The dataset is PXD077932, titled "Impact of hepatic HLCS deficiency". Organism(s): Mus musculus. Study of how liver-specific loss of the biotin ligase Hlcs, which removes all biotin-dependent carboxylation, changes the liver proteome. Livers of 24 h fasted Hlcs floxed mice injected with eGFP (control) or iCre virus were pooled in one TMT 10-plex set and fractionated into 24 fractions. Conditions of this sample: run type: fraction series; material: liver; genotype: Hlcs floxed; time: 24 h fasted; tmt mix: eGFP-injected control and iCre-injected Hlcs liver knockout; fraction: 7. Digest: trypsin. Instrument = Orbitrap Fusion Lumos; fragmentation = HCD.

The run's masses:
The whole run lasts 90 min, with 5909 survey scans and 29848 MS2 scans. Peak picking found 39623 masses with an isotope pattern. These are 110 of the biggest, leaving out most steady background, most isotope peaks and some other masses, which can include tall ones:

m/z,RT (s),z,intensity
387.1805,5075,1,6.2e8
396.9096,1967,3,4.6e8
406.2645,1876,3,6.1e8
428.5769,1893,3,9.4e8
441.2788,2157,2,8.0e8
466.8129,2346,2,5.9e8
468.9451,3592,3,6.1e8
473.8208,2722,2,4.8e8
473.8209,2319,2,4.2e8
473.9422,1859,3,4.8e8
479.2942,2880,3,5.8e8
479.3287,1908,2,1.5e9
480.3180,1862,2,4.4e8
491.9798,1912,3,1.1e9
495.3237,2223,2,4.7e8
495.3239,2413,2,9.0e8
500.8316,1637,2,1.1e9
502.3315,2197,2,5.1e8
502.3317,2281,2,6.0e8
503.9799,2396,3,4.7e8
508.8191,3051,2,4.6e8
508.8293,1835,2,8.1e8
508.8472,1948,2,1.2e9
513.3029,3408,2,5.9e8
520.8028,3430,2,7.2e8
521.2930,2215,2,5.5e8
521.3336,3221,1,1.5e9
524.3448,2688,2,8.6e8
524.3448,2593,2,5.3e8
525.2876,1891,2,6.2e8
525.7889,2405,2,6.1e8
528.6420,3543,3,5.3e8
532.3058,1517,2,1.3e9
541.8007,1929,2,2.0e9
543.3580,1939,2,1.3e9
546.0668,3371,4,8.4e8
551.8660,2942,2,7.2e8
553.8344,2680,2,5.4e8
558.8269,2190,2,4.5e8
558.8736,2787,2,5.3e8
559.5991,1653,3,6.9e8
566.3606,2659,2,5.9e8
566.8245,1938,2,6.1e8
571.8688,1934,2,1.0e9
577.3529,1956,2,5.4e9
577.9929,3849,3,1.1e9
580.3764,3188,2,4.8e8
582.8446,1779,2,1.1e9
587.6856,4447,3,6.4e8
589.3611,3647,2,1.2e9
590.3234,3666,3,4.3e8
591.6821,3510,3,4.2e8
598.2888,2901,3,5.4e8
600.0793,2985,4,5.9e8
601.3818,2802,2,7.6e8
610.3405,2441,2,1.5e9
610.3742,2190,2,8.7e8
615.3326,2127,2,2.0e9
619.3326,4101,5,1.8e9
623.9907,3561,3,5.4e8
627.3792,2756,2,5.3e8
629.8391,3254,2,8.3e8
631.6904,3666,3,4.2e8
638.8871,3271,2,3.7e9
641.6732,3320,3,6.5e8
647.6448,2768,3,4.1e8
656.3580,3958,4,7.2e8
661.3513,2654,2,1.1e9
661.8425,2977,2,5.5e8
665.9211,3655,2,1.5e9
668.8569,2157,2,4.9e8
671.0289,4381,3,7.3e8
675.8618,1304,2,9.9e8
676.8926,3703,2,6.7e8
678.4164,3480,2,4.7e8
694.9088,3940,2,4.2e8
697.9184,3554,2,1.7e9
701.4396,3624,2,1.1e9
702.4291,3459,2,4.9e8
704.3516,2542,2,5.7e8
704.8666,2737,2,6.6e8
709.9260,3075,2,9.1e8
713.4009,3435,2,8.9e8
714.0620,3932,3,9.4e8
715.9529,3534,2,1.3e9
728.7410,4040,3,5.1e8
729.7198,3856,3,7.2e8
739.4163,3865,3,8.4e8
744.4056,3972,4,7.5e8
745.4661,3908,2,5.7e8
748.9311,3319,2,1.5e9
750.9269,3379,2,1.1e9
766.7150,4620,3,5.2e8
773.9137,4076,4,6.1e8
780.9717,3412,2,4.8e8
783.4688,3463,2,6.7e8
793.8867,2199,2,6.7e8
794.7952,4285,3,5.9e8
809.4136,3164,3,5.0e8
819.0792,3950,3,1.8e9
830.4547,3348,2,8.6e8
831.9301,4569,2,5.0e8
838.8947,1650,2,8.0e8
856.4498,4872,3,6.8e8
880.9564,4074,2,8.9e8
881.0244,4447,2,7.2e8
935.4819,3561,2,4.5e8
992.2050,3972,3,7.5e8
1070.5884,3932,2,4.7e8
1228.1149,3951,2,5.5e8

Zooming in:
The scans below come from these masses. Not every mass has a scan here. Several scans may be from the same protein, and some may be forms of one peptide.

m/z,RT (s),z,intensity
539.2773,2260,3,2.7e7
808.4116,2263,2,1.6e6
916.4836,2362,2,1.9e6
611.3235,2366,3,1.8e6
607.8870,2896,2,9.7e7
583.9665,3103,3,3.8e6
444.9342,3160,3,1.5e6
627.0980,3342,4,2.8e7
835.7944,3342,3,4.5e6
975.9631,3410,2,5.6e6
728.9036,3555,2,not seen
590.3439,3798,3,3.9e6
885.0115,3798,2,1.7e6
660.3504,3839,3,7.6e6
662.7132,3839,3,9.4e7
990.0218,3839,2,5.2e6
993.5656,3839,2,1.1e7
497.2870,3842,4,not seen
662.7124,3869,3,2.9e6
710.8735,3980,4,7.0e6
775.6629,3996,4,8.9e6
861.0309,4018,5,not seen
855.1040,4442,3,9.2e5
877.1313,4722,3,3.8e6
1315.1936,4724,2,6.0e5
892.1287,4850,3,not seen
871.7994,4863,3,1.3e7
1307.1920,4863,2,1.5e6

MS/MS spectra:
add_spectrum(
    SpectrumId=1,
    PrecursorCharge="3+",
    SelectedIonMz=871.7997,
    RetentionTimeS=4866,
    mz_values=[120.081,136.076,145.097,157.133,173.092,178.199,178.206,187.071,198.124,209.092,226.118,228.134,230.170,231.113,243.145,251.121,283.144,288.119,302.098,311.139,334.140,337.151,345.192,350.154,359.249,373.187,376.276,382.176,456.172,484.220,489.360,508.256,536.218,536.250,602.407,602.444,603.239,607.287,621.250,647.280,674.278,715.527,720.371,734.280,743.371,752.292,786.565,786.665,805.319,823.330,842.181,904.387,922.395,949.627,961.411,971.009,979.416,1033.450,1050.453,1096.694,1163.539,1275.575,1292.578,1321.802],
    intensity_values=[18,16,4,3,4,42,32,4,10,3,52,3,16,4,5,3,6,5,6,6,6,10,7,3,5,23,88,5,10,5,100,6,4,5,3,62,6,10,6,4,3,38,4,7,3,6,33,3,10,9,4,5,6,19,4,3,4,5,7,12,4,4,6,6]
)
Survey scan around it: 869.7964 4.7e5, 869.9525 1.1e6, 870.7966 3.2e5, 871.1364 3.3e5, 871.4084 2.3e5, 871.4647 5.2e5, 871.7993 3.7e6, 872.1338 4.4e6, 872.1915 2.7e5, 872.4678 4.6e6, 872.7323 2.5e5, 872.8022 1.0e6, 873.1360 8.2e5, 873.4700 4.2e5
Call: TADGEFMAVGAIEPQFYALLLK[TMT6plex], near certain, 99%
Protein: Alpha-methylacyl-CoA racemase (Amacr, O09174)
Annotated peaks:
* 376.276 = y1
* 489.360 = y2
* 602.444 = y3
* 715.527 = y4
* 786.565 = y5
* 949.627 = y6
* 1096.694 = y7
* 1321.802 = y9
* 173.092 = b2
* 288.119 = b3
* 621.250 = b6
* 752.292 = b7
* 823.330 = b8
* 922.395 = b9
* 979.416 = b10
* 1050.453 = b11
* 1163.539 = b12
* 1292.578 = b13
* 359.249 = y1-NH3
* 456.172 = b5-H2O
* 603.239 = b6-H2O
* 734.280 = b7-H2O
* 805.319 = b8-H2O
* 904.387 = b9-H2O
* 961.411 = b10-H2O
* 145.097 = a2
* 187.071 = internal AD
* 198.124 = internal PQ-CO
* 226.118 = internal PQ
* 228.134 = internal AVG
* 283.144 = internal FY-CO
* 302.098 = internal DGE
* 311.139 = internal FY
* 334.140 = internal GEF
* 350.154 = internal FMA
* 373.187 = internal PQF
* 382.176 = internal FYA
* 536.250 = internal PQFY
* 607.287 = internal PQFYA
* 720.371 = internal PQFYAL
* 120.081 = imm(F)
* 136.076 = imm(Y)
* 230.170 = whole tag

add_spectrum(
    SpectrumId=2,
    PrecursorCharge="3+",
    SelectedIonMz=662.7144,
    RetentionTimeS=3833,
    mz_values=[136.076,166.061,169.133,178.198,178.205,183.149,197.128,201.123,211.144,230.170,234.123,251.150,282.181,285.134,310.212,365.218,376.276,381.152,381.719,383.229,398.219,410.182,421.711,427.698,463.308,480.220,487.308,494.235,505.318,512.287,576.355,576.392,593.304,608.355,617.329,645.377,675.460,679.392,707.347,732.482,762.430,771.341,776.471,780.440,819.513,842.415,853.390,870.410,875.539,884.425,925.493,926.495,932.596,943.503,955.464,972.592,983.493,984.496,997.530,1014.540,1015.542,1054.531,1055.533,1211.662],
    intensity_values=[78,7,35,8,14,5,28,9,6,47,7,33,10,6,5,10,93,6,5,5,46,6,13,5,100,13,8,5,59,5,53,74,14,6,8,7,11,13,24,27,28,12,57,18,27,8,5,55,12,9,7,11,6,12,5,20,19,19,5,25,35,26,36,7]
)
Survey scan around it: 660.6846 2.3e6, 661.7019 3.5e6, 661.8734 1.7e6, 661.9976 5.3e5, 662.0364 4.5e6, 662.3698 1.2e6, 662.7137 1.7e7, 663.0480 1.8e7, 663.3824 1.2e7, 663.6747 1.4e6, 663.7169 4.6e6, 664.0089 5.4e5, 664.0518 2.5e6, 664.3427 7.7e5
Call: VAGHDINYLALSGVLSK[TMT6plex], near certain, 99%
Protein: Alpha-methylacyl-CoA racemase (Amacr, O09174)
Annotated peaks:
* 376.276 = y1
* 463.308 = y2
* 576.392 = y3
* 675.460 = y4
* 732.482 = y5
* 819.513 = y6
* 932.596 = y7
* 480.220 = b5
* 593.304 = b6
* 707.347 = b7
* 870.410 = b8
* 983.493 = b9
* 1054.531 = b10
* 853.390 = b8-NH3
* 842.415 = a8
* 201.123 = internal LS
* 381.152 = internal AGHD
* 136.076 = imm(Y)
* 230.170 = whole tag
* 984.496 = b9 M+1

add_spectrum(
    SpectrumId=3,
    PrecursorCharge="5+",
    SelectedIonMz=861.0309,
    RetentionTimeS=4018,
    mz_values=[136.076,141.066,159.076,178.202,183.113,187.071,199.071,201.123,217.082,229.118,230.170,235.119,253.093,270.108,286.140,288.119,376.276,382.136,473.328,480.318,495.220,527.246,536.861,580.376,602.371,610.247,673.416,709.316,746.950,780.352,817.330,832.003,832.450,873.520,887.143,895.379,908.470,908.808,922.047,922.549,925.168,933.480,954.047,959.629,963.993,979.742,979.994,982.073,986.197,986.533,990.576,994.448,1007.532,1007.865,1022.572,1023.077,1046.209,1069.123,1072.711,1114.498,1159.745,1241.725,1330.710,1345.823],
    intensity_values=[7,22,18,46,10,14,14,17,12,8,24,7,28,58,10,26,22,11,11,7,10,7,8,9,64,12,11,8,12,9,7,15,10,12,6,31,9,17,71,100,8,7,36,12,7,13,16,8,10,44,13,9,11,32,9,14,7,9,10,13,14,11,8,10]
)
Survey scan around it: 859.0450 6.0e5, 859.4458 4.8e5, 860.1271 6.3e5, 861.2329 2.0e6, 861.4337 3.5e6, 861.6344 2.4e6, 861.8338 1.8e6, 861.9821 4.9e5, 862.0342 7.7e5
Call: ASEVGEVDLEHDPSLGGDYMGVHPM[Oxidation]GLFWSLK[TMT6plex]PEK[TMT6plex], very likely, 85% / other, long shot, 15%
Protein: Bile acid-CoA:amino acid N-acyltransferase (Baat, Q91X34)
Annotated peaks:
* 376.276 = y1
* 602.371 = y3
* 959.629 = y4
* 480.318 = y4²⁺
* 1072.711 = y5
* 536.861 = y5²⁺
* 1159.745 = y6
* 580.376 = y6²⁺
* 1345.823 = y7
* 673.416 = y7²⁺
* 746.950 = y8²⁺
* 832.003 = y10²⁺
* 954.047 = y12²⁺
* 1022.572 = y13²⁺
* 908.470 = y20³⁺
* 1007.532 = y23³⁺
* 159.076 = b2
* 288.119 = b3
* 922.047 = y12-CH4SO²⁺
* 990.576 = y13-CH4SO²⁺
* 141.066 = b2-H2O
* 270.108 = b3-H2O
* 286.140 = internal EVG
* 382.136 = internal EHD
* 495.220 = internal DLEH
* 527.246 = internal PSLGGD
* 136.076 = imm(Y)
* 230.170 = whole tag
* 908.808 = y20³⁺ M+1
* 922.549 = y12-CH4SO²⁺ M+1
* 1007.865 = y23³⁺ M+1
* 1023.077 = y13²⁺ M+1

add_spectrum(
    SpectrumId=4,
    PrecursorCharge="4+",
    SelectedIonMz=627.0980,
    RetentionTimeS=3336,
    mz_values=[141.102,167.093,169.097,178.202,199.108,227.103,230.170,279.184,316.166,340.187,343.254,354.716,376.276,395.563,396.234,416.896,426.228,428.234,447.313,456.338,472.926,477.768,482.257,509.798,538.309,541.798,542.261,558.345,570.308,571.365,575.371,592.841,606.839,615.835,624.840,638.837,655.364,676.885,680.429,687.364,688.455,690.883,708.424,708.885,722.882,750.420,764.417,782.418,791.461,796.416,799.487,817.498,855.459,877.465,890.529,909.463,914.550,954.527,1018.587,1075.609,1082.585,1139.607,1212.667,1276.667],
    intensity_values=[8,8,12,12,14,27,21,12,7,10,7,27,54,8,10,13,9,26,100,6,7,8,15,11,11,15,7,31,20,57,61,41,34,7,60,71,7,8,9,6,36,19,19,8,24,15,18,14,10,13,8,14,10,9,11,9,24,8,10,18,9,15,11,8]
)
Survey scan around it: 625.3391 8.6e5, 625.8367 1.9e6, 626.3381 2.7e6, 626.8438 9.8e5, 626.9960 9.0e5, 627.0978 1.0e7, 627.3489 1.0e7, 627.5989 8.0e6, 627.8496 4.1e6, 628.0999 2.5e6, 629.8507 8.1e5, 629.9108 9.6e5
Call: [TMT6plex]-LIDHM[Oxidation]VQGHPAFPELQAK[TMT6plex], near certain, 99%
Protein: FGGY carbohydrate kinase domain-containing protein (Fggy, A2AJL3)
Annotated peaks:
* 376.276 = y1
* 447.313 = y2
* 575.371 = y3
* 688.455 = y4
* 817.498 = y5
* 914.550 = y6
* 343.254 = b1
* 456.338 = b2
* 571.365 = b3
* 708.424 = b4
* 354.716 = b4²⁺
* 855.459 = b5
* 428.234 = b5²⁺
* 954.527 = b6
* 477.768 = b6²⁺
* 1082.585 = b7
* 541.798 = b7²⁺
* 1139.607 = b8
* 570.308 = b8²⁺
* 1276.667 = b9
* 638.837 = b9²⁺
* 426.228 = b9³⁺
* 687.364 = b10²⁺
* 722.882 = b11²⁺
* 482.257 = b11³⁺
* 796.416 = b12²⁺
* 909.463 = b14²⁺
* 558.345 = y3-NH3
* 799.487 = y5-H2O
* 791.461 = b5-CH4SO
* 890.529 = b6-CH4SO
* 1018.587 = b7-CH4SO
* 1075.609 = b8-CH4SO
* 1212.667 = b9-CH4SO
* 680.429 = a4
* 141.102 = internal PA-CO
* 169.097 = internal PA
* 199.108 = internal PE-CO
* 227.103 = internal PE
* 316.166 = internal PAF
* 340.187 = internal PEL
* 542.261 = internal PAFPE
* 230.170 = whole tag

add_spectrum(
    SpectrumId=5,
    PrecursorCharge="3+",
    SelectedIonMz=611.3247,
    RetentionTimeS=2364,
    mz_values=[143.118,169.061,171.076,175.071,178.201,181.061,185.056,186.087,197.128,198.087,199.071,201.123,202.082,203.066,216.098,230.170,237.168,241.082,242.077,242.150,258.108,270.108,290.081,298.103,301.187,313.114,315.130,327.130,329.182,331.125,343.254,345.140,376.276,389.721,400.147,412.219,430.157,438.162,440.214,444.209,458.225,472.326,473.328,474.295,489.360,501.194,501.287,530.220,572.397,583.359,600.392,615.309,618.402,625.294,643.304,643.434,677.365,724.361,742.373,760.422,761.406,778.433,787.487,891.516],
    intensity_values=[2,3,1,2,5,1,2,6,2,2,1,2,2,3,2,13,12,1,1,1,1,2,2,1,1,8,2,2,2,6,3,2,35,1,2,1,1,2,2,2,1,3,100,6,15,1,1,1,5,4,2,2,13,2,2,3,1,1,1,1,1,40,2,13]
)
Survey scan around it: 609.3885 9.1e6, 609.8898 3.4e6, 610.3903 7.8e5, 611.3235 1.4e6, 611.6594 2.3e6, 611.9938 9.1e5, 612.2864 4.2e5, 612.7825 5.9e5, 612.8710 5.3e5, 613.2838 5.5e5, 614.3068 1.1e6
Call: GQESAGIVTSDGSAVPK[TMT6plex], near certain, 99%
Protein: Amidophosphoribosyltransferase (Ppat, Q8CIH9)
Annotated peaks:
* 376.276 = y1
* 473.328 = y2
* 237.168 = y2²⁺
* 572.397 = y3
* 643.434 = y4
* 787.487 = y6
* 186.087 = b2
* 315.130 = b3
* 530.220 = b6
* 643.304 = b7
* 742.373 = b8
* 169.061 = b2-NH3
* 298.103 = b3-NH3
* 625.294 = b7-H2O
* 724.361 = b8-H2O
* 615.309 = a7
* 175.071 = internal SD-CO
* 185.056 = internal SD-H2O
* 197.128 = internal VP
* 198.087 = internal SAG-H2O
* 201.123 = internal VT
* 203.066 = internal SD
* 216.098 = internal SAG
* 242.150 = internal AGI
* 258.108 = internal QE
* 327.130 = internal QES-H2O
* 329.182 = internal SAGI
* 331.125 = internal DGSA
* 345.140 = internal QES
* 230.170 = whole tag

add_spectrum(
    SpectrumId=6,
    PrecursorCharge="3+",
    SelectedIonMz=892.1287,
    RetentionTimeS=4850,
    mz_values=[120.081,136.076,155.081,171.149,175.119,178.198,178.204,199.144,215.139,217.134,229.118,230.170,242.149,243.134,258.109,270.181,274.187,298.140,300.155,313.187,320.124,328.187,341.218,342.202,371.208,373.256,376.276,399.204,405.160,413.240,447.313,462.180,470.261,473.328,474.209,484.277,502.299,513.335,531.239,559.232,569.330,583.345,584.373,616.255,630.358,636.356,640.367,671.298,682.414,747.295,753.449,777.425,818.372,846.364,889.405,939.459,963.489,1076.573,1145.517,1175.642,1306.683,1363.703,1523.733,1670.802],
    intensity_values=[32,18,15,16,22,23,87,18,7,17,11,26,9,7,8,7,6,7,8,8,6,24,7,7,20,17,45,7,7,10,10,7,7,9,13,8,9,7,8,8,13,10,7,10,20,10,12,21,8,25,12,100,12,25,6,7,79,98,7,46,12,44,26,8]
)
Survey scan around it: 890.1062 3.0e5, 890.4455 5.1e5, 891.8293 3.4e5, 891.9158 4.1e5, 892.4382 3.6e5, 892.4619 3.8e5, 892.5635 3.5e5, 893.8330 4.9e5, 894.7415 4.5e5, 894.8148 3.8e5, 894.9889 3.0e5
Call: VVELAGLAPGPFC[Carbamidomethyl]GMVLADFGAEVVR, near certain, 99%
Protein: Alpha-methylacyl-CoA racemase (Amacr, O09174)
Annotated peaks:
* 175.119 = y1
* 274.187 = y2
* 373.256 = y3
* 502.299 = y4
* 630.358 = y6
* 777.425 = y7
* 963.489 = y9
* 1076.573 = y10
* 1175.642 = y11
* 1306.683 = y12
* 1363.703 = y13
* 1523.733 = y14
* 1670.802 = y15
* 199.144 = b2
* 328.187 = b3
* 569.330 = b6
* 682.414 = b7
* 753.449 = b8
* 171.149 = a2
* 155.081 = internal PG
* 215.139 = internal EL-CO
* 229.118 = internal VE
* 242.149 = internal LAG
* 243.134 = internal EL
* 258.109 = internal GAE
* 300.155 = internal LAD
* 313.187 = internal AGLA
* 320.124 = internal DFG
* 342.202 = internal VEL
* 399.204 = internal PGPF
* 405.160 = internal PFC[Carbamidomethyl]
* 413.240 = internal VELA
* 462.180 = internal GPFC[Carbamidomethyl]
* 559.232 = internal PGPFC[Carbamidomethyl]
* 616.255 = internal PGPFC[Carbamidomethyl]G
* 120.081 = imm(F)

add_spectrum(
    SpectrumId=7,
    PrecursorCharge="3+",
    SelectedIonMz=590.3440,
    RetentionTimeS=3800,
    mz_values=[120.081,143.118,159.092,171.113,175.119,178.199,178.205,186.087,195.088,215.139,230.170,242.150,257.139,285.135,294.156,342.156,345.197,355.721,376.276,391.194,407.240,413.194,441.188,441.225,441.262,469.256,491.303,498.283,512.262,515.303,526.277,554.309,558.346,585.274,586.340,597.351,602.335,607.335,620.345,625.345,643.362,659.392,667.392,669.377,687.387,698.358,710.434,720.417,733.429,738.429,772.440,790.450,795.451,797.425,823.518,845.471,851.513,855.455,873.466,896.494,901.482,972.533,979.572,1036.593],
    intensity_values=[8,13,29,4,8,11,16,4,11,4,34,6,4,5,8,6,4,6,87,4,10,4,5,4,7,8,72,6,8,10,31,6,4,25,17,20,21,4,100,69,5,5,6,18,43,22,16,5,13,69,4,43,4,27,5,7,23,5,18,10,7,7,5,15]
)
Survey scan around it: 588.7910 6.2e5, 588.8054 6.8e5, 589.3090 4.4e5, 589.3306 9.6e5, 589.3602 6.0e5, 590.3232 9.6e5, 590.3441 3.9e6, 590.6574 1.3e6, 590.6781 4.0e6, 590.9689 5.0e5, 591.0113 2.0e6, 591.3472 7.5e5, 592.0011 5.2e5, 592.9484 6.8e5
Call: LAFHGVLLQGLEDK[TMT6plex], near certain, 99%
Protein: Selenocysteine-specific elongation factor (Eefsec, Q9JHW4)
Annotated peaks:
* 376.276 = y1
* 491.303 = y2
* 620.345 = y3
* 733.429 = y4
* 790.450 = y5
* 469.256 = b4
* 526.277 = b5
* 625.345 = b6
* 738.429 = b7
* 851.513 = b8
* 979.572 = b9
* 1036.593 = b10
* 602.335 = y3-H2O
* 772.440 = y5-H2O
* 901.482 = y6-NH3
* 607.335 = b6-H2O
* 720.417 = b7-H2O
* 441.262 = a4
* 498.283 = a5
* 597.351 = a6
* 710.434 = a7
* 823.518 = a8
* 143.118 = internal GL-CO
* 171.113 = internal GL
* 186.087 = internal QG
* 195.088 = internal HG
* 242.150 = internal LQ
* 257.139 = internal FH-CO
* 285.135 = internal FH
* 294.156 = internal HGV
* 342.156 = internal FHG
* 407.240 = internal HGVL
* 413.194 = internal AFHG
* 441.225 = internal FHGV
* 120.081 = imm(F)
* 230.170 = whole tag

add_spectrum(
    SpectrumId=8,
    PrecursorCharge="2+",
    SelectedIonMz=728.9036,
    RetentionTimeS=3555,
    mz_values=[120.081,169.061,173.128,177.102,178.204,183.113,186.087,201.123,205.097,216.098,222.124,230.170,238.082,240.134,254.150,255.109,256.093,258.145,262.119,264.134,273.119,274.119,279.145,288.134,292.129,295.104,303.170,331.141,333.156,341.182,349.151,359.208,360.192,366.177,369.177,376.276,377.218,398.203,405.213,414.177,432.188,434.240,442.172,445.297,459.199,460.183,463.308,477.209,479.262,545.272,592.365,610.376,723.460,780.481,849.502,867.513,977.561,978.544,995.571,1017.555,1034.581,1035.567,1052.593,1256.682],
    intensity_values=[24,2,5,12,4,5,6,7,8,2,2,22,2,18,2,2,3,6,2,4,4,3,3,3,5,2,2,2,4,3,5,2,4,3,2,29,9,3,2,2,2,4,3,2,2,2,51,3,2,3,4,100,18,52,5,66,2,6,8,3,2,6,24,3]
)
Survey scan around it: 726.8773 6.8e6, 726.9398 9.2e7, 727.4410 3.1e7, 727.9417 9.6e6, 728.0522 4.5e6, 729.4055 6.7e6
Call: LSGFGQSGIFSK[TMT6plex], near certain, 99%
Protein: Alpha-methylacyl-CoA racemase (Amacr, O09174)
Annotated peaks:
* 376.276 = y1
* 463.308 = y2
* 610.376 = y3
* 723.460 = y4
* 780.481 = y5
* 867.513 = y6
* 995.571 = y7
* 1052.593 = y8
* 1256.682 = y10
* 201.123 = b2
* 258.145 = b3
* 405.213 = b4
* 445.297 = y2-H2O
* 592.365 = y3-H2O
* 849.502 = y6-H2O
* 977.561 = y7-H2O
* 978.544 = y7-NH3
* 1034.581 = y8-H2O
* 1035.567 = y8-NH3
* 183.113 = b2-H2O
* 240.134 = b3-H2O
* 173.128 = a2
* 377.218 = a4
* 177.102 = internal GF-CO
* 186.087 = internal GQ
* 205.097 = internal GF
* 216.098 = internal QS
* 255.109 = internal GQS-H2O
* 262.119 = internal GFG
* 273.119 = internal GQS
* 274.119 = internal SGF-H2O
* 292.129 = internal SGF
* 333.156 = internal FGQ
* 349.151 = internal SGFG
* 120.081 = imm(F)
* 230.170 = whole tag

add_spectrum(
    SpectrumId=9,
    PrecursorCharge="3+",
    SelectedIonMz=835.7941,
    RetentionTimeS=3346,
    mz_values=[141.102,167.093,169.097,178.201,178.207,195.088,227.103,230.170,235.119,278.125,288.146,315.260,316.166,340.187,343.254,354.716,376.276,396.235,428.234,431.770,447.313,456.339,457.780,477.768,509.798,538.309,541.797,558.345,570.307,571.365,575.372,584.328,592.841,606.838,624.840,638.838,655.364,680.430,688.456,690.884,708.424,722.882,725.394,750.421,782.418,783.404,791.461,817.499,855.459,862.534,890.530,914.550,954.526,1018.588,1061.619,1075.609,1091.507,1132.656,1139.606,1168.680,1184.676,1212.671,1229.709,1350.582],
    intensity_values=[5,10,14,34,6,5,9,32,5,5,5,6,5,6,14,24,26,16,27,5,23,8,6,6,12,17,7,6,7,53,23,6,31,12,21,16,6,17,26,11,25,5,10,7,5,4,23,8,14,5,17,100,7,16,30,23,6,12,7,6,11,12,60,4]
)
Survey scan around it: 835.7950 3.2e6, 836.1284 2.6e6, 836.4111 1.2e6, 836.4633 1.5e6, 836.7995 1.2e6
The same neutral mass as scan 4, at another charge and at about the same time. Recurring here: scan 4's b9²⁺, b11²⁺, y1, y2, y3, y4, y5 and y6.
Call: [TMT6plex]-LIDHM[Oxidation]VQGHPAFPELQAK[TMT6plex], near certain, 99%
Protein: FGGY carbohydrate kinase domain-containing protein (Fggy, A2AJL3)
Annotated peaks:
* 376.276 = y1
* 447.313 = y2
* 575.372 = y3
* 688.456 = y4
* 817.499 = y5
* 914.550 = y6
* 457.780 = y6²⁺
* 1061.619 = y7
* 1132.656 = y8
* 1229.709 = y9
* 343.254 = b1
* 456.339 = b2
* 571.365 = b3
* 708.424 = b4
* 354.716 = b4²⁺
* 855.459 = b5
* 428.234 = b5²⁺
* 954.526 = b6
* 477.768 = b6²⁺
* 541.797 = b7²⁺
* 1139.606 = b8
* 570.307 = b8²⁺
* 638.838 = b9²⁺
* 722.882 = b11²⁺
* 558.345 = y3-NH3
* 791.461 = b5-CH4SO
* 890.530 = b6-CH4SO
* 1018.588 = b7-CH4SO
* 1075.609 = b8-CH4SO
* 1212.671 = b9-CH4SO
* 315.260 = a1
* 680.430 = a4
* 141.102 = internal PA-CO
* 167.093 = internal GH-CO
* 169.097 = internal PA
* 195.088 = internal GH
* 227.103 = internal PE
* 235.119 = internal HP
* 316.166 = internal PAF
* 340.187 = internal PEL
* 230.170 = whole tag

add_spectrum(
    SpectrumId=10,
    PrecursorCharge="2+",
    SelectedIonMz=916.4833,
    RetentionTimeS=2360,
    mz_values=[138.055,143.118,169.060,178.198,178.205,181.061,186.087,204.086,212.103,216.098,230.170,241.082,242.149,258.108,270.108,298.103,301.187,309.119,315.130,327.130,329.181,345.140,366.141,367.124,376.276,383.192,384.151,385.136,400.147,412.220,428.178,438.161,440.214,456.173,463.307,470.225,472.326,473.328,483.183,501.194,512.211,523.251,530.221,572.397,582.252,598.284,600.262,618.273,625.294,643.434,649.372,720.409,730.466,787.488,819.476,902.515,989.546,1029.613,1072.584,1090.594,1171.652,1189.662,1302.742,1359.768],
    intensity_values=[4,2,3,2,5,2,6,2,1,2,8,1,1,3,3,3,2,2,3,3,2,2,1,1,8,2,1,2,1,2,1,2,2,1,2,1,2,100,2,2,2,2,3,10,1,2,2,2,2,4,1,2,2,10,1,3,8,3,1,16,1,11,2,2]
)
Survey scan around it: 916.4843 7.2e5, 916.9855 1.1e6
The same neutral mass as scan 5, in a different charge state and at about the same time. Recurring here: scan 5's b2, b3, b6, y1, y2, y3, y4 and y6.
Call: GQESAGIVTSDGSAVPK[TMT6plex], near certain, 99%
Protein: Amidophosphoribosyltransferase (Ppat, Q8CIH9)
Annotated peaks:
* 376.276 = y1
* 473.328 = y2
* 572.397 = y3
* 643.434 = y4
* 730.466 = y5
* 787.488 = y6
* 902.515 = y7
* 989.546 = y8
* 1090.594 = y9
* 1189.662 = y10
* 1302.742 = y11
* 1359.768 = y12
* 186.087 = b2
* 315.130 = b3
* 530.221 = b6
* 1072.584 = y9-H2O
* 1171.652 = y10-H2O
* 169.060 = b2-NH3
* 298.103 = b3-NH3
* 384.151 = b4-H2O
* 385.136 = b4-NH3
* 456.173 = b5-NH3
* 512.211 = b6-H2O
* 625.294 = b7-H2O
* 216.098 = internal SAG
* 242.149 = internal AGI
* 258.108 = internal QE
* 327.130 = internal QES-H2O
* 329.181 = internal SAGI
* 345.140 = internal QES
* 230.170 = whole tag

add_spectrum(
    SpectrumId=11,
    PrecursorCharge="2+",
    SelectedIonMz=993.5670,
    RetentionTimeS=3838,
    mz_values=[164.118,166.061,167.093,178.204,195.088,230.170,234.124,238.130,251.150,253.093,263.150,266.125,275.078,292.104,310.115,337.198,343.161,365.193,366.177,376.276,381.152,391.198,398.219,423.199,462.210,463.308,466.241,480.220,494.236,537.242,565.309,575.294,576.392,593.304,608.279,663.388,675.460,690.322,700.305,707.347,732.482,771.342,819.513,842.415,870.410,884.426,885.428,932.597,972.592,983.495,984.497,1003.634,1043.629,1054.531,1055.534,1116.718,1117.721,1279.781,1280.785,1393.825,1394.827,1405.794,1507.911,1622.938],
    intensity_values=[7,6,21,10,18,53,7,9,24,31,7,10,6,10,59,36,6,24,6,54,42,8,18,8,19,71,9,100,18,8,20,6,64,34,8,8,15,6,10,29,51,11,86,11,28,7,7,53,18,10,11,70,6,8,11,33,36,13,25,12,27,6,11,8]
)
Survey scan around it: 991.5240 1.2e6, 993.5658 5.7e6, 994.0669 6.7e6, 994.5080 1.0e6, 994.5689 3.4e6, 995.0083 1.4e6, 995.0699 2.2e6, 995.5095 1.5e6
Same neutral mass as scan 2, at another charge and at about the same time. Recurring here: that scan's b10, y1, y2, y3, y4, y5, y6 and y7.
Call: VAGHDINYLALSGVLSK[TMT6plex], near certain, 99%
Protein: Alpha-methylacyl-CoA racemase (Amacr, O09174)
Annotated peaks:
* 376.276 = y1
* 463.308 = y2
* 576.392 = y3
* 675.460 = y4
* 732.482 = y5
* 819.513 = y6
* 932.597 = y7
* 1003.634 = y8
* 1116.718 = y9
* 1279.781 = y10
* 1393.825 = y11
* 365.193 = b4
* 480.220 = b5
* 593.304 = b6
* 707.347 = b7
* 870.410 = b8
* 983.495 = b9
* 1054.531 = b10
* 462.210 = b5-H2O
* 575.294 = b6-H2O
* 690.322 = b7-NH3
* 337.198 = a4
* 565.309 = a6
* 842.415 = a8
* 167.093 = internal GH-CO
* 195.088 = internal GH
* 253.093 = internal HD
* 266.125 = internal AGH
* 310.115 = internal GHD
* 343.161 = internal DIN
* 366.177 = internal HDI
* 381.152 = internal AGHD
* 391.198 = internal INY
* 423.199 = internal GHDI
* 230.170 = whole tag
* 984.497 = b9 M+1
* 1117.721 = y9 M+1

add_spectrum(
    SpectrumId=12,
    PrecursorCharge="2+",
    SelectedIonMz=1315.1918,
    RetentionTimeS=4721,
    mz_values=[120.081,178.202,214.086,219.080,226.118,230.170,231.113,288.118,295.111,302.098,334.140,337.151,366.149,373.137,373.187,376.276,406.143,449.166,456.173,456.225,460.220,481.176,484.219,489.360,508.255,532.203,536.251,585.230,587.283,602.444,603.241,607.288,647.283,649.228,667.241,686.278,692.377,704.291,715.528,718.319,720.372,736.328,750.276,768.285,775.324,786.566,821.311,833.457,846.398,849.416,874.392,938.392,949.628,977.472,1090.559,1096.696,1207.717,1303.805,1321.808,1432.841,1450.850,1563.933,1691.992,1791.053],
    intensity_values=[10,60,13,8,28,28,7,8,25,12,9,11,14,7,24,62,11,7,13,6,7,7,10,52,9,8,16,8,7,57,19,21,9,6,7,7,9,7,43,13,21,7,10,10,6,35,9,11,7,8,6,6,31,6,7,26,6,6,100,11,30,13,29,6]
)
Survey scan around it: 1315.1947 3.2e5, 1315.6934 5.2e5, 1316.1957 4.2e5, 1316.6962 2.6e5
Against scan 1, this peptide measures about 15.99 Da heavier. The peaks in common include scan 1's y1, y2, y3, y4, y5, y6, y7 and y9. Shifted by that mass: scan 1's b7 to 768.285, b9 to 938.392.
Call: TADGEFM[Oxidation]AVGAIEPQFYALLLK[TMT6plex], near certain, 99%
Protein: Alpha-methylacyl-CoA racemase (Amacr, O09174)
Annotated peaks:
* 376.276 = y1
* 489.360 = y2
* 602.444 = y3
* 715.528 = y4
* 786.566 = y5
* 949.628 = y6
* 1096.696 = y7
* 1321.808 = y9
* 1450.850 = y10
* 1563.933 = y11
* 1691.992 = y13
* 1791.053 = y14
* 288.118 = b3
* 768.285 = b7
* 938.392 = b9
* 1432.841 = y10-H2O
* 456.173 = b5-H2O
* 603.241 = b6-H2O
* 704.291 = b7-CH4SO
* 750.276 = b7-H2O
* 775.324 = b8-CH4SO
* 821.311 = b8-H2O
* 874.392 = b9-CH4SO
* 219.080 = internal M[Oxidation]A
* 226.118 = internal PQ
* 295.111 = internal FM[Oxidation]
* 302.098 = internal DGE
* 334.140 = internal GEF
* 366.149 = internal FM[Oxidation]A
* 373.137 = internal ADGE
* 373.187 = internal PQF
* 449.166 = internal DGEF
* 481.176 = internal GEFM[Oxidation]
* 536.251 = internal PQFY
* 607.288 = internal PQFYA
* 720.372 = internal PQFYAL
* 120.081 = imm(F)
* 230.170 = whole tag

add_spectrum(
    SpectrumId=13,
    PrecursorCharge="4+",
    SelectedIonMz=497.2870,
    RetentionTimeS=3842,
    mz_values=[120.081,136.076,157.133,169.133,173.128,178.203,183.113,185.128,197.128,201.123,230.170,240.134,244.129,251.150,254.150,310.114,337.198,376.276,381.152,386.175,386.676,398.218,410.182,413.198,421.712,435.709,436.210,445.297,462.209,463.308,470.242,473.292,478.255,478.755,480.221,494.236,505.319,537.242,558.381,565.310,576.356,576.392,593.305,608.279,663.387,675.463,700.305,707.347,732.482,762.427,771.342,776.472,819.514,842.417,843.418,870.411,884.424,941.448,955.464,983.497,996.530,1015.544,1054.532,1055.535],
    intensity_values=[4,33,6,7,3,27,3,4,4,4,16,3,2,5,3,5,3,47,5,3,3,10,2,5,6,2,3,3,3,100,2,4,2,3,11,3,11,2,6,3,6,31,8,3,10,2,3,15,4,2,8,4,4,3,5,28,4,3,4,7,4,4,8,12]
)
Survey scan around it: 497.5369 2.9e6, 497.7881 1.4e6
The same neutral mass as scan 11, at another charge and at about the same time. Shared peaks include that scan's b9, b10, y1, y2, y3, y4, y5 and y6.
Call: VAGHDINYLALSGVLSK[TMT6plex], near certain, 99%
Protein: Alpha-methylacyl-CoA racemase (Amacr, O09174)
Annotated peaks:
* 376.276 = y1
* 463.308 = y2
* 576.392 = y3
* 675.463 = y4
* 732.482 = y5
* 819.514 = y6
* 480.221 = b5
* 593.305 = b6
* 707.347 = b7
* 870.411 = b8
* 435.709 = b8²⁺
* 983.497 = b9
* 1054.532 = b10
* 445.297 = y2-H2O
* 558.381 = y3-H2O
* 462.209 = b5-H2O
* 565.310 = a6
* 842.417 = a8
* 157.133 = internal LA-CO
* 173.128 = internal LS-CO
* 183.113 = internal LS-H2O
* 185.128 = internal LA
* 201.123 = internal LS
* 244.129 = internal SGV
* 310.114 = internal GHD
* 381.152 = internal AGHD
* 136.076 = imm(Y)
* 230.170 = whole tag

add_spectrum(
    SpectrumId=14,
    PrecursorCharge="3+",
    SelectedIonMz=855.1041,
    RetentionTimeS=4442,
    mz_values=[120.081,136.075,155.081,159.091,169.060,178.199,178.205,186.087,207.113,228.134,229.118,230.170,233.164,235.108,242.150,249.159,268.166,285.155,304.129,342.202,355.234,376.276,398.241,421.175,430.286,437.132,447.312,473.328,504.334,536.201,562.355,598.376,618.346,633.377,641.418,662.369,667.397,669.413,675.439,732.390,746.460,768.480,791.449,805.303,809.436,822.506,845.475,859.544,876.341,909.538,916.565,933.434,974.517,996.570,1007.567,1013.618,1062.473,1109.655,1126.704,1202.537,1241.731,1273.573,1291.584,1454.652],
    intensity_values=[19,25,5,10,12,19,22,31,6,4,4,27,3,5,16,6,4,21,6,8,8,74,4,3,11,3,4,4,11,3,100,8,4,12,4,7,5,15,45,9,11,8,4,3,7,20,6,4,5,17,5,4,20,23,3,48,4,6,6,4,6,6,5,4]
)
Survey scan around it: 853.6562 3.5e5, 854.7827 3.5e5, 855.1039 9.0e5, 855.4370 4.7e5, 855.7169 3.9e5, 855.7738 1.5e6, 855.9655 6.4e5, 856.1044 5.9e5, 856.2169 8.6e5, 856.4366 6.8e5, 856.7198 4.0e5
Call: GQVIDSSM[Oxidation]VEGTAYLSSFLWK[TMT6plex], near certain, 99%
Protein: Alpha-methylacyl-CoA racemase (Amacr, O09174)
Annotated peaks:
* 376.276 = y1
* 562.355 = y2
* 675.439 = y3
* 822.506 = y4
* 909.538 = y5
* 996.570 = y6
* 1109.655 = y7
* 186.087 = b2
* 285.155 = b3
* 398.241 = b4
* 933.434 = b9
* 1062.473 = b10
* 1291.584 = b13
* 1454.652 = b14
* 169.060 = b2-NH3
* 1202.537 = b12-H2O
* 1273.573 = b13-H2O
* 207.113 = internal AY-CO
* 228.134 = internal QV
* 229.118 = internal ID
* 235.108 = internal AY
* 421.175 = internal SSM[Oxidation]V
* 437.132 = internal DSSM[Oxidation]
* 120.081 = imm(F)
* 136.075 = imm(Y)
* 159.091 = imm(W)
* 230.170 = whole tag

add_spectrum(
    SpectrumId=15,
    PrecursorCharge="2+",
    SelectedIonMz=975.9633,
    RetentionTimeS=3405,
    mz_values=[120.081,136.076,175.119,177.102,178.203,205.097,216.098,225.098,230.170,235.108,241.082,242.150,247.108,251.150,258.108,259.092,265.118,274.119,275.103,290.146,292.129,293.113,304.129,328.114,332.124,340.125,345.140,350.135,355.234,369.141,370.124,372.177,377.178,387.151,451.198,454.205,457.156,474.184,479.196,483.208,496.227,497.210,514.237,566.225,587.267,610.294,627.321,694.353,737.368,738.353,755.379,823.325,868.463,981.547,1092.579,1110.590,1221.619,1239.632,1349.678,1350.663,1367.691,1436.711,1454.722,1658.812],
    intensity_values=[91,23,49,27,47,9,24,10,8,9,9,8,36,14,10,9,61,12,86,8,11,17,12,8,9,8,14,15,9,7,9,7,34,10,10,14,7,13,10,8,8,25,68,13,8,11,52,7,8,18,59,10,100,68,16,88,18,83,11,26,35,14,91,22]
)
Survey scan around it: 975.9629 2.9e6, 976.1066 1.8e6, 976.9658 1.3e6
Call: EYGFSQEEILQLHSDR, near certain, 99%
Protein: Alpha-methylacyl-CoA racemase (Amacr, O09174)
Annotated peaks:
* 175.119 = y1
* 290.146 = y2
* 377.178 = y3
* 514.237 = y4
* 627.321 = y5
* 755.379 = y6
* 868.463 = y7
* 981.547 = y8
* 1110.590 = y9
* 1239.632 = y10
* 1367.691 = y11
* 1454.722 = y12
* 1658.812 = y14
* 293.113 = b2
* 350.135 = b3
* 496.227 = y4-H2O
* 610.294 = y5-NH3
* 737.368 = y6-H2O
* 738.353 = y6-NH3
* 1092.579 = y9-H2O
* 1221.619 = y10-H2O
* 1349.678 = y11-H2O
* 1350.663 = y11-NH3
* 1436.711 = y12-H2O
* 275.103 = b2-H2O
* 332.124 = b3-H2O
* 479.196 = b4-H2O
* 566.225 = b5-H2O
* 823.325 = b7-H2O
* 265.118 = a2
* 177.102 = internal GF-CO
* 205.097 = internal GF
* 216.098 = internal SQ
* 225.098 = internal HS
* 235.108 = internal FS
* 241.082 = internal EE-H2O
* 242.150 = internal LQ
* 251.150 = internal LH
* 258.108 = internal QE
* 259.092 = internal EE
* 274.119 = internal GFS-H2O
* 292.129 = internal GFS
* 340.125 = internal HSD
* 345.140 = internal SQE
* 355.234 = internal ILQ
* 369.141 = internal QEE-H2O
* 372.177 = internal EEI
* 387.151 = internal QEE
* 474.184 = internal SQEE
* 120.081 = imm(F)
* 136.076 = imm(Y)

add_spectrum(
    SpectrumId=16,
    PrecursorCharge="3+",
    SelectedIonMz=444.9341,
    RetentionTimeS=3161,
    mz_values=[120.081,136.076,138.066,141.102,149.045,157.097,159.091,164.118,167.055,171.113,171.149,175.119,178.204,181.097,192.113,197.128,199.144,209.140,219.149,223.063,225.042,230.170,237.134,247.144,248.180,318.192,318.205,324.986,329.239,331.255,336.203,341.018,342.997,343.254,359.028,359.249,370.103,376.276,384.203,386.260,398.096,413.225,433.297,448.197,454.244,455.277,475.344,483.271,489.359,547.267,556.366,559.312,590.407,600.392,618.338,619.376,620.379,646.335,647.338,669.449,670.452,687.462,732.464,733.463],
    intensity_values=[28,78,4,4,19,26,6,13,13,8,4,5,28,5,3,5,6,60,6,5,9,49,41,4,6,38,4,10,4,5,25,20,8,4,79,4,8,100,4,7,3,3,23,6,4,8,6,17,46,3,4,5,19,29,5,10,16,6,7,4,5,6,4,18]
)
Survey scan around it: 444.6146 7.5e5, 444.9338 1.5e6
Call: HVVFYPTLK[TMT6plex], near certain, 99%
Protein: Chitinase domain-containing protein 1 (Chid1, Q922Q9)
Annotated peaks:
* 376.276 = y1
* 489.359 = y2
* 590.407 = y3
* 687.462 = y4
* 237.134 = b2
* 336.203 = b3
* 483.271 = b4
* 646.335 = b5
* 359.249 = y1-NH3
* 669.449 = y4-H2O
* 318.192 = b3-H2O
* 209.140 = a2
* 455.277 = a4
* 618.338 = a5
* 171.149 = internal VV-CO
* 199.144 = internal VV
* 219.149 = internal VF-CO
* 247.144 = internal VF
* 120.081 = imm(F)
* 136.076 = imm(Y)
* 230.170 = whole tag

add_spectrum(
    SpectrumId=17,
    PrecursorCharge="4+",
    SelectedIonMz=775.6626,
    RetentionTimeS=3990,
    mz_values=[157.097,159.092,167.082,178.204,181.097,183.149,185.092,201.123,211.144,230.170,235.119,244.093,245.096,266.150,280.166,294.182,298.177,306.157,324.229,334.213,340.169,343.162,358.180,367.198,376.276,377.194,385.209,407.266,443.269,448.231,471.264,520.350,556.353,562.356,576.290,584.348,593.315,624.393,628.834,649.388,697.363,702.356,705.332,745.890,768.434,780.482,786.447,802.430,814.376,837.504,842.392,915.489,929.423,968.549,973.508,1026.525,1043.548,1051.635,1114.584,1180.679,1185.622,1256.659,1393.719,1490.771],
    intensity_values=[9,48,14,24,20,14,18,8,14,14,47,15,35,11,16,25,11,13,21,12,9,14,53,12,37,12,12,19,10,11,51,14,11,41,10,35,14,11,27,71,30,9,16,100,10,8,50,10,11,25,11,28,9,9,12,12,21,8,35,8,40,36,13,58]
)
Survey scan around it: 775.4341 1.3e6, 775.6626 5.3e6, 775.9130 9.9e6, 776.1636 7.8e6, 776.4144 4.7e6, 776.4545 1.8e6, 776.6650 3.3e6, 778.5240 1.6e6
Call: M[Oxidation]PILIPSLSWGGEVIPHAAAQEHSWK[TMT6plex], very likely, 95%
Protein: Bile acid-CoA:amino acid N-acyltransferase (Baat, Q91X34)
Annotated peaks:
* 376.276 = y1
* 562.356 = y2
* 649.388 = y3
* 786.447 = y4
* 915.489 = y5
* 1043.548 = y6
* 1114.584 = y7
* 1185.622 = y8
* 593.315 = y8²⁺
* 1256.659 = y9
* 628.834 = y9²⁺
* 1393.719 = y10
* 697.363 = y10²⁺
* 1490.771 = y11
* 745.890 = y11²⁺
* 802.430 = y12²⁺
* 973.508 = y16²⁺
* 245.096 = b2
* 358.180 = b3
* 471.264 = b4
* 584.348 = b5
* 768.434 = b7
* 968.549 = b9
* 1026.525 = y6-NH3
* 181.097 = b2-CH4SO
* 294.182 = b3-CH4SO
* 340.169 = b3-H2O
* 407.266 = b4-CH4SO
* 520.350 = b5-CH4SO
* 443.269 = a4
* 556.353 = a5
* 157.097 = internal PS-CO
* 167.082 = internal PS-H2O
* 183.149 = internal PI-CO
* 185.092 = internal PS
* 201.123 = internal SL
* 211.144 = internal PI
* 235.119 = internal PH
* 244.093 = internal GGE
* 280.166 = internal IPS-H2O
* 298.177 = internal IPS
* 306.157 = internal PHA
* 324.229 = internal PIL
* 343.162 = internal GGEV
* 377.194 = internal PHAA
* 385.209 = internal PSLS
* 448.231 = internal PHAAA
* 576.290 = internal PHAAAQ
* 159.092 = imm(W)
* 230.170 = whole tag

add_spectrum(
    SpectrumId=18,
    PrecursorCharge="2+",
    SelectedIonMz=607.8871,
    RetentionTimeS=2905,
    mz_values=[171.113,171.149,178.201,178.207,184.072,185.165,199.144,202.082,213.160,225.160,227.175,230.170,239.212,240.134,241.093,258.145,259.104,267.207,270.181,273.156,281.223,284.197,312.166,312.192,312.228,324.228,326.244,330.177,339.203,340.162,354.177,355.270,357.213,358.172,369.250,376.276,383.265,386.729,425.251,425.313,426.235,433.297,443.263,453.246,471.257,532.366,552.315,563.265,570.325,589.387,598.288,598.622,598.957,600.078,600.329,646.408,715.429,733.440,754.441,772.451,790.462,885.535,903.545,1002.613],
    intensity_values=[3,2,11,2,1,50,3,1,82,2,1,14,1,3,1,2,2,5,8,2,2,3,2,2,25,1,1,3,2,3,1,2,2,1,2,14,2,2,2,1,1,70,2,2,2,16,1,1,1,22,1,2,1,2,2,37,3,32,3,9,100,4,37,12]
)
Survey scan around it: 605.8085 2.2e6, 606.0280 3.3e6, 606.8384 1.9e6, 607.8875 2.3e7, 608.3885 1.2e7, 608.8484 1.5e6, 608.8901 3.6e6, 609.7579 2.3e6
Call: LVVLGSGGVGK[TMT6plex], likely, 65% / LVVIGSGGVGK[TMT6plex], long shot, 35%
The I/L forms fit the peaks equally well.
Protein: Ras-related protein Rap-1A (Rap1a, P62835) (or a close relative)
Annotated peaks (first sequence):
* 376.276 = y1
* 433.297 = y2
* 532.366 = y3
* 589.387 = y4
* 646.408 = y5
* 733.440 = y6
* 790.462 = y7
* 903.545 = y8
* 1002.613 = y9
* 213.160 = b2
* 312.228 = b3
* 425.313 = b4
* 715.429 = y6-H2O
* 772.451 = y7-H2O
* 386.729 = y7-H2O²⁺
* 885.535 = y8-H2O
* 185.165 = a2
* 171.113 = internal LG
* 171.149 = internal VV-CO
* 184.072 = internal GSG-H2O
* 199.144 = internal VV
* 202.082 = internal GSG
* 240.134 = internal LGS-H2O
* 258.145 = internal LGS
* 259.104 = internal GSGG
* 270.181 = internal VLG
* 357.213 = internal VLGS
* 369.250 = internal VVLG
* 230.170 = whole tag

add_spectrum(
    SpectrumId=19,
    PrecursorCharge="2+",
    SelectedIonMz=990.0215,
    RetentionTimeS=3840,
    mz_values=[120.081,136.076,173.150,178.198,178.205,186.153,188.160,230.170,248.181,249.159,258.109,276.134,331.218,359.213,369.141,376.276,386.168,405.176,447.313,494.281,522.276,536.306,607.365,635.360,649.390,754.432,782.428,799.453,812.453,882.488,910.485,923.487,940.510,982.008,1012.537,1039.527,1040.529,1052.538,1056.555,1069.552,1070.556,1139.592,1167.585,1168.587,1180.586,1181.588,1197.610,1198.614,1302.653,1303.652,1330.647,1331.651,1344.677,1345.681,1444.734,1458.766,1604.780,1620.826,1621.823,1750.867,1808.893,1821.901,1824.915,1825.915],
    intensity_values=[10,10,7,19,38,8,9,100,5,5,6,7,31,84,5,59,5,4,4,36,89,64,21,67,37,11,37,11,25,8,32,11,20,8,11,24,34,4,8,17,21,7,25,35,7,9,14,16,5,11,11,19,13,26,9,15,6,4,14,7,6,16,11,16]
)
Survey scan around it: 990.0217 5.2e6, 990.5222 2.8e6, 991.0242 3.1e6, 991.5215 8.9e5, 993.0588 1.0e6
Call: [TMT6plex]-EYLFQEQYLC[Carbamidomethyl]K[TMT6plex], near certain, 99%
Protein: Selenocysteine-specific elongation factor (Eefsec, Q9JHW4)
Annotated peaks:
* 376.276 = y1
* 536.306 = y2
* 649.390 = y3
* 812.453 = y4
* 940.510 = y5
* 1069.552 = y6
* 1197.610 = y7
* 1344.677 = y8
* 1620.826 = y10
* 359.213 = b1
* 522.276 = b2
* 635.360 = b3
* 782.428 = b4
* 910.485 = b5
* 1039.527 = b6
* 1167.585 = b7
* 1330.647 = b8
* 923.487 = y5-NH3
* 1180.586 = y7-NH3
* 331.218 = a1
* 494.281 = a2
* 607.365 = a3
* 754.432 = a4
* 882.488 = a5
* 1139.592 = a7
* 1302.653 = a8
* 258.109 = internal QE
* 276.134 = internal FQ
* 386.168 = internal QEQ
* 405.176 = internal FQE
* 120.081 = imm(F)
* 136.076 = imm(Y)
* 230.170 = whole tag
* 1070.556 = y6 M+1
* 1168.587 = b7 M+1
* 1181.588 = y7-NH3 M+1
* 1198.614 = y7 M+1

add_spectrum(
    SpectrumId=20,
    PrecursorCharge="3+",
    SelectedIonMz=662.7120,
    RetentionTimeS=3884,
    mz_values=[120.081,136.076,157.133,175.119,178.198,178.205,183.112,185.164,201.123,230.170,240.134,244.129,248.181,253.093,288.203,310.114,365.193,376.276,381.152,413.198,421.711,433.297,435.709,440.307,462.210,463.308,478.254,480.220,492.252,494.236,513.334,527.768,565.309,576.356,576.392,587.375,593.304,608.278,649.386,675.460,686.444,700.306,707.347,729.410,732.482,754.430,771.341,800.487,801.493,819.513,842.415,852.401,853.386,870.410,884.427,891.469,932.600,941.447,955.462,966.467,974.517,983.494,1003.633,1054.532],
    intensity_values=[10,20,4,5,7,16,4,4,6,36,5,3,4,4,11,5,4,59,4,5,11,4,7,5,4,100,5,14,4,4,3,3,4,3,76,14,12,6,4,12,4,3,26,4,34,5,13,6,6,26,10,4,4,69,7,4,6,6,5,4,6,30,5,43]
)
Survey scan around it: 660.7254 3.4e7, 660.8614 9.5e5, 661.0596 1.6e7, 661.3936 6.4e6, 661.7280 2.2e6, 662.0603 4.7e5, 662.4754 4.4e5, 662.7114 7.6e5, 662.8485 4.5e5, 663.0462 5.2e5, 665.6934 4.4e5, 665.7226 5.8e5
The same neutral mass as scan 13, at another charge. Shared peaks include that scan's b9, b10, y1, y2, y3, y4, y5 and y6.
Call: VAGHDINYLALSGVLSK[TMT6plex], near certain, 99%
Protein: Alpha-methylacyl-CoA racemase (Amacr, O09174)
Annotated peaks:
* 376.276 = y1
* 463.308 = y2
* 576.392 = y3
* 675.460 = y4
* 732.482 = y5
* 819.513 = y6
* 932.600 = y7
* 1003.633 = y8
* 365.193 = b4
* 480.220 = b5
* 593.304 = b6
* 707.347 = b7
* 870.410 = b8
* 435.709 = b8²⁺
* 983.494 = b9
* 492.252 = b9²⁺
* 1054.532 = b10
* 527.768 = b10²⁺
* 462.210 = b5-H2O
* 852.401 = b8-H2O
* 853.386 = b8-NH3
* 966.467 = b9-NH3
* 565.309 = a6
* 842.415 = a8
* 183.112 = internal LS-H2O
* 201.123 = internal LS
* 244.129 = internal SGV
* 253.093 = internal HD
* 310.114 = internal GHD
* 381.152 = internal AGHD
* 136.076 = imm(Y)
* 230.170 = whole tag

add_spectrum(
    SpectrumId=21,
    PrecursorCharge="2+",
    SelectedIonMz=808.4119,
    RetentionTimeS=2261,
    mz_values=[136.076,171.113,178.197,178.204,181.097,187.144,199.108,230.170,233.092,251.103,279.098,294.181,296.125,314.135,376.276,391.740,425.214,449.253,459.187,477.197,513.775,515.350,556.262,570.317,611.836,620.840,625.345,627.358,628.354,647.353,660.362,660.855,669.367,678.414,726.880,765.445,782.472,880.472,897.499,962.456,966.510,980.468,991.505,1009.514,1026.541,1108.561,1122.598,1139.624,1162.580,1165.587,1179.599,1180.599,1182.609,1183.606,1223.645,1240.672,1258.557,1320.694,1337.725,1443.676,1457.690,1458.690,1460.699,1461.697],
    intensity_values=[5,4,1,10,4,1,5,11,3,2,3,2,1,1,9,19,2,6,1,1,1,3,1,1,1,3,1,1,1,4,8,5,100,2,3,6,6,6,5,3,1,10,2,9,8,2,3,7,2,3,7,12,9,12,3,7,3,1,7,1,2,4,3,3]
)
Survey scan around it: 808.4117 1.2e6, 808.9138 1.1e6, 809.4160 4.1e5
Call: YDPTIEDSYRK[TMT6plex], near certain, 99%
Protein: Ras-related protein Rap-1A (Rap1a, P62835) (or a close relative)
Annotated peaks:
* 376.276 = y1
* 782.472 = y4
* 897.499 = y5
* 449.253 = y5²⁺
* 1026.541 = y6
* 513.775 = y6²⁺
* 1139.624 = y7
* 570.317 = y7²⁺
* 1240.672 = y8
* 620.840 = y8²⁺
* 1337.725 = y9
* 669.367 = y9²⁺
* 726.880 = y10²⁺
* 279.098 = b2
* 477.197 = b4
* 515.350 = y2-NH3
* 678.414 = y3-NH3
* 765.445 = y4-NH3
* 880.472 = y5-NH3
* 1009.514 = y6-NH3
* 1122.598 = y7-NH3
* 1223.645 = y8-NH3
* 611.836 = y8-H2O²⁺
* 1320.694 = y9-NH3
* 660.362 = y9-H2O²⁺
* 660.855 = y9-NH3²⁺
* 459.187 = b4-H2O
* 251.103 = a2
* 171.113 = internal PT-CO
* 181.097 = internal PT-H2O
* 199.108 = internal PT
* 296.125 = internal DPT-H2O
* 314.135 = internal DPT
* 556.262 = internal PTIED
* 136.076 = imm(Y)
* 230.170 = whole tag

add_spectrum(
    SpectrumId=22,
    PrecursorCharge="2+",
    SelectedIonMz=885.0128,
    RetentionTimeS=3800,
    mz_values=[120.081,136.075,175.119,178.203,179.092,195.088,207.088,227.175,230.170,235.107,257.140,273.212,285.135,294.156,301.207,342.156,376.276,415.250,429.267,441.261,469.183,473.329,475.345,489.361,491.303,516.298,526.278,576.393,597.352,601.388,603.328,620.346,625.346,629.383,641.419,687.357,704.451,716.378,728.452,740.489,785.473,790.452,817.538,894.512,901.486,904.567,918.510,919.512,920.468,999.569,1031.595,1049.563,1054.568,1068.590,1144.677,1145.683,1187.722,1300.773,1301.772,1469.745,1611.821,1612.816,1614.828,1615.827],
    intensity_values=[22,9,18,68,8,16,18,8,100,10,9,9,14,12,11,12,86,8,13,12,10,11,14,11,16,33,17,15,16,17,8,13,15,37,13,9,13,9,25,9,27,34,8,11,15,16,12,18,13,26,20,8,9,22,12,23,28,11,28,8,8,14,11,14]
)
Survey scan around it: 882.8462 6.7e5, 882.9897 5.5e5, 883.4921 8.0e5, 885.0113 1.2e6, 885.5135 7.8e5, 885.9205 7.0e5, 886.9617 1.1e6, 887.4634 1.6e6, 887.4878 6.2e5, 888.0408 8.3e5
Same neutral mass as scan 7, at another charge and at about the same time. Shared peaks include that scan's b5, b6, y1, y2, y3 and y5.
Call: LAFHGVLLQGLEDK[TMT6plex], near certain, 99%
Protein: Selenocysteine-specific elongation factor (Eefsec, Q9JHW4)
Annotated peaks:
* 376.276 = y1
* 491.303 = y2
* 620.346 = y3
* 790.452 = y5
* 918.510 = y6
* 1031.595 = y7
* 516.298 = y7²⁺
* 1144.677 = y8
* 1300.773 = y10
* 526.278 = b5
* 625.346 = b6
* 901.486 = y6-NH3
* 597.352 = a6
* 294.156 = internal HGV
* 342.156 = internal FHG
* 120.081 = imm(F)
* 230.170 = whole tag

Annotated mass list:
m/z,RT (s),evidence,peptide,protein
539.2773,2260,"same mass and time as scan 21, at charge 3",YDPTIEDSYRK[TMT6plex],Rap1a (or a close relative)
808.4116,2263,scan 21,YDPTIEDSYRK[TMT6plex],Rap1a (or a close relative)
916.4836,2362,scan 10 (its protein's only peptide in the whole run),GQESAGIVTSDGSAVPK[TMT6plex],Ppat (rests on one peptide)
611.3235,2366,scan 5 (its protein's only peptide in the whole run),GQESAGIVTSDGSAVPK[TMT6plex],Ppat (rests on one peptide)
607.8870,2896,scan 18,LVVLGSGGVGK[TMT6plex] (I or L uncertain),Rap1a (or a close relative)
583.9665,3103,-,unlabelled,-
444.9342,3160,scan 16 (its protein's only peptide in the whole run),HVVFYPTLK[TMT6plex],Chid1 (rests on one peptide)
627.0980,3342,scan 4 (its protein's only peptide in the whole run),[TMT6plex]-LIDHM[Oxidation]VQGHPAFPELQAK[TMT6plex],Fggy (rests on one peptide)
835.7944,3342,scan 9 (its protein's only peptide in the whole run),[TMT6plex]-LIDHM[Oxidation]VQGHPAFPELQAK[TMT6plex],Fggy (rests on one peptide)
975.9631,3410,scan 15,EYGFSQEEILQLHSDR,Amacr
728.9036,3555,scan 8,LSGFGQSGIFSK[TMT6plex],Amacr
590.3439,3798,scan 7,LAFHGVLLQGLEDK[TMT6plex],Eefsec
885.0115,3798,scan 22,LAFHGVLLQGLEDK[TMT6plex],Eefsec
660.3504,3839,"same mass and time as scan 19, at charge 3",[TMT6plex]-EYLFQEQYLC[Carbamidomethyl]K[TMT6plex],Eefsec
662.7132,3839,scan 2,VAGHDINYLALSGVLSK[TMT6plex],Amacr
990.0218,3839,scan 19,[TMT6plex]-EYLFQEQYLC[Carbamidomethyl]K[TMT6plex],Eefsec
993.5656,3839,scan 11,VAGHDINYLALSGVLSK[TMT6plex],Amacr
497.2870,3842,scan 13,VAGHDINYLALSGVLSK[TMT6plex],Amacr
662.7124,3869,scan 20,VAGHDINYLALSGVLSK[TMT6plex],Amacr
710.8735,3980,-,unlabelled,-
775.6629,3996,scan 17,M[Oxidation]PILIPSLSWGGEVIPHAAAQEHSWK[TMT6plex],Baat
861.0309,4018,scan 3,ASEVGEVDLEHDPSLGGDYMGVHPM[Oxidation]GLFWSLK[TMT6plex]PEK[TMT6plex],Baat
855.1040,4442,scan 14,GQVIDSSM[Oxidation]VEGTAYLSSFLWK[TMT6plex],Amacr
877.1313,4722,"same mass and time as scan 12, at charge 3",TADGEFM[Oxidation]AVGAIEPQFYALLLK[TMT6plex],Amacr
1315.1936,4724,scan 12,TADGEFM[Oxidation]AVGAIEPQFYALLLK[TMT6plex],Amacr
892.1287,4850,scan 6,VVELAGLAPGPFC[Carbamidomethyl]GMVLADFGAEVVR,Amacr
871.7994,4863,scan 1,TADGEFMAVGAIEPQFYALLLK[TMT6plex],Amacr
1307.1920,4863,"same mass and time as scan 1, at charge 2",TADGEFMAVGAIEPQFYALLLK[TMT6plex],Amacr

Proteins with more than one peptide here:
- Scans 1, 2, 6, 8, 11, 12, 13, 14, 15 and 20: 6 peptides of Alpha-methylacyl-CoA racemase (Amacr, O09174). These scans cover residues 8-33, 106-134, 176-196, 224-245 and 355-370 of its 381 residues.
- Scans 3 and 17: 2 peptides of Bile acid-CoA:amino acid N-acyltransferase (Baat, Q91X34). These scans cover residues 52-86 and 377-402 of its 420 residues.
- Scans 7, 19 and 22: 2 peptides of Selenocysteine-specific elongation factor (Eefsec, Q9JHW4). These scans cover residues 358-368 and 431-444 of its 583 residues.
- Scans 18 and 21: 2 peptides of Ras-related protein Rap-1A (Rap1a, P62835). These scans cover residues 6-16 and 32-42 of its 184 residues. Each could also come from a close relative.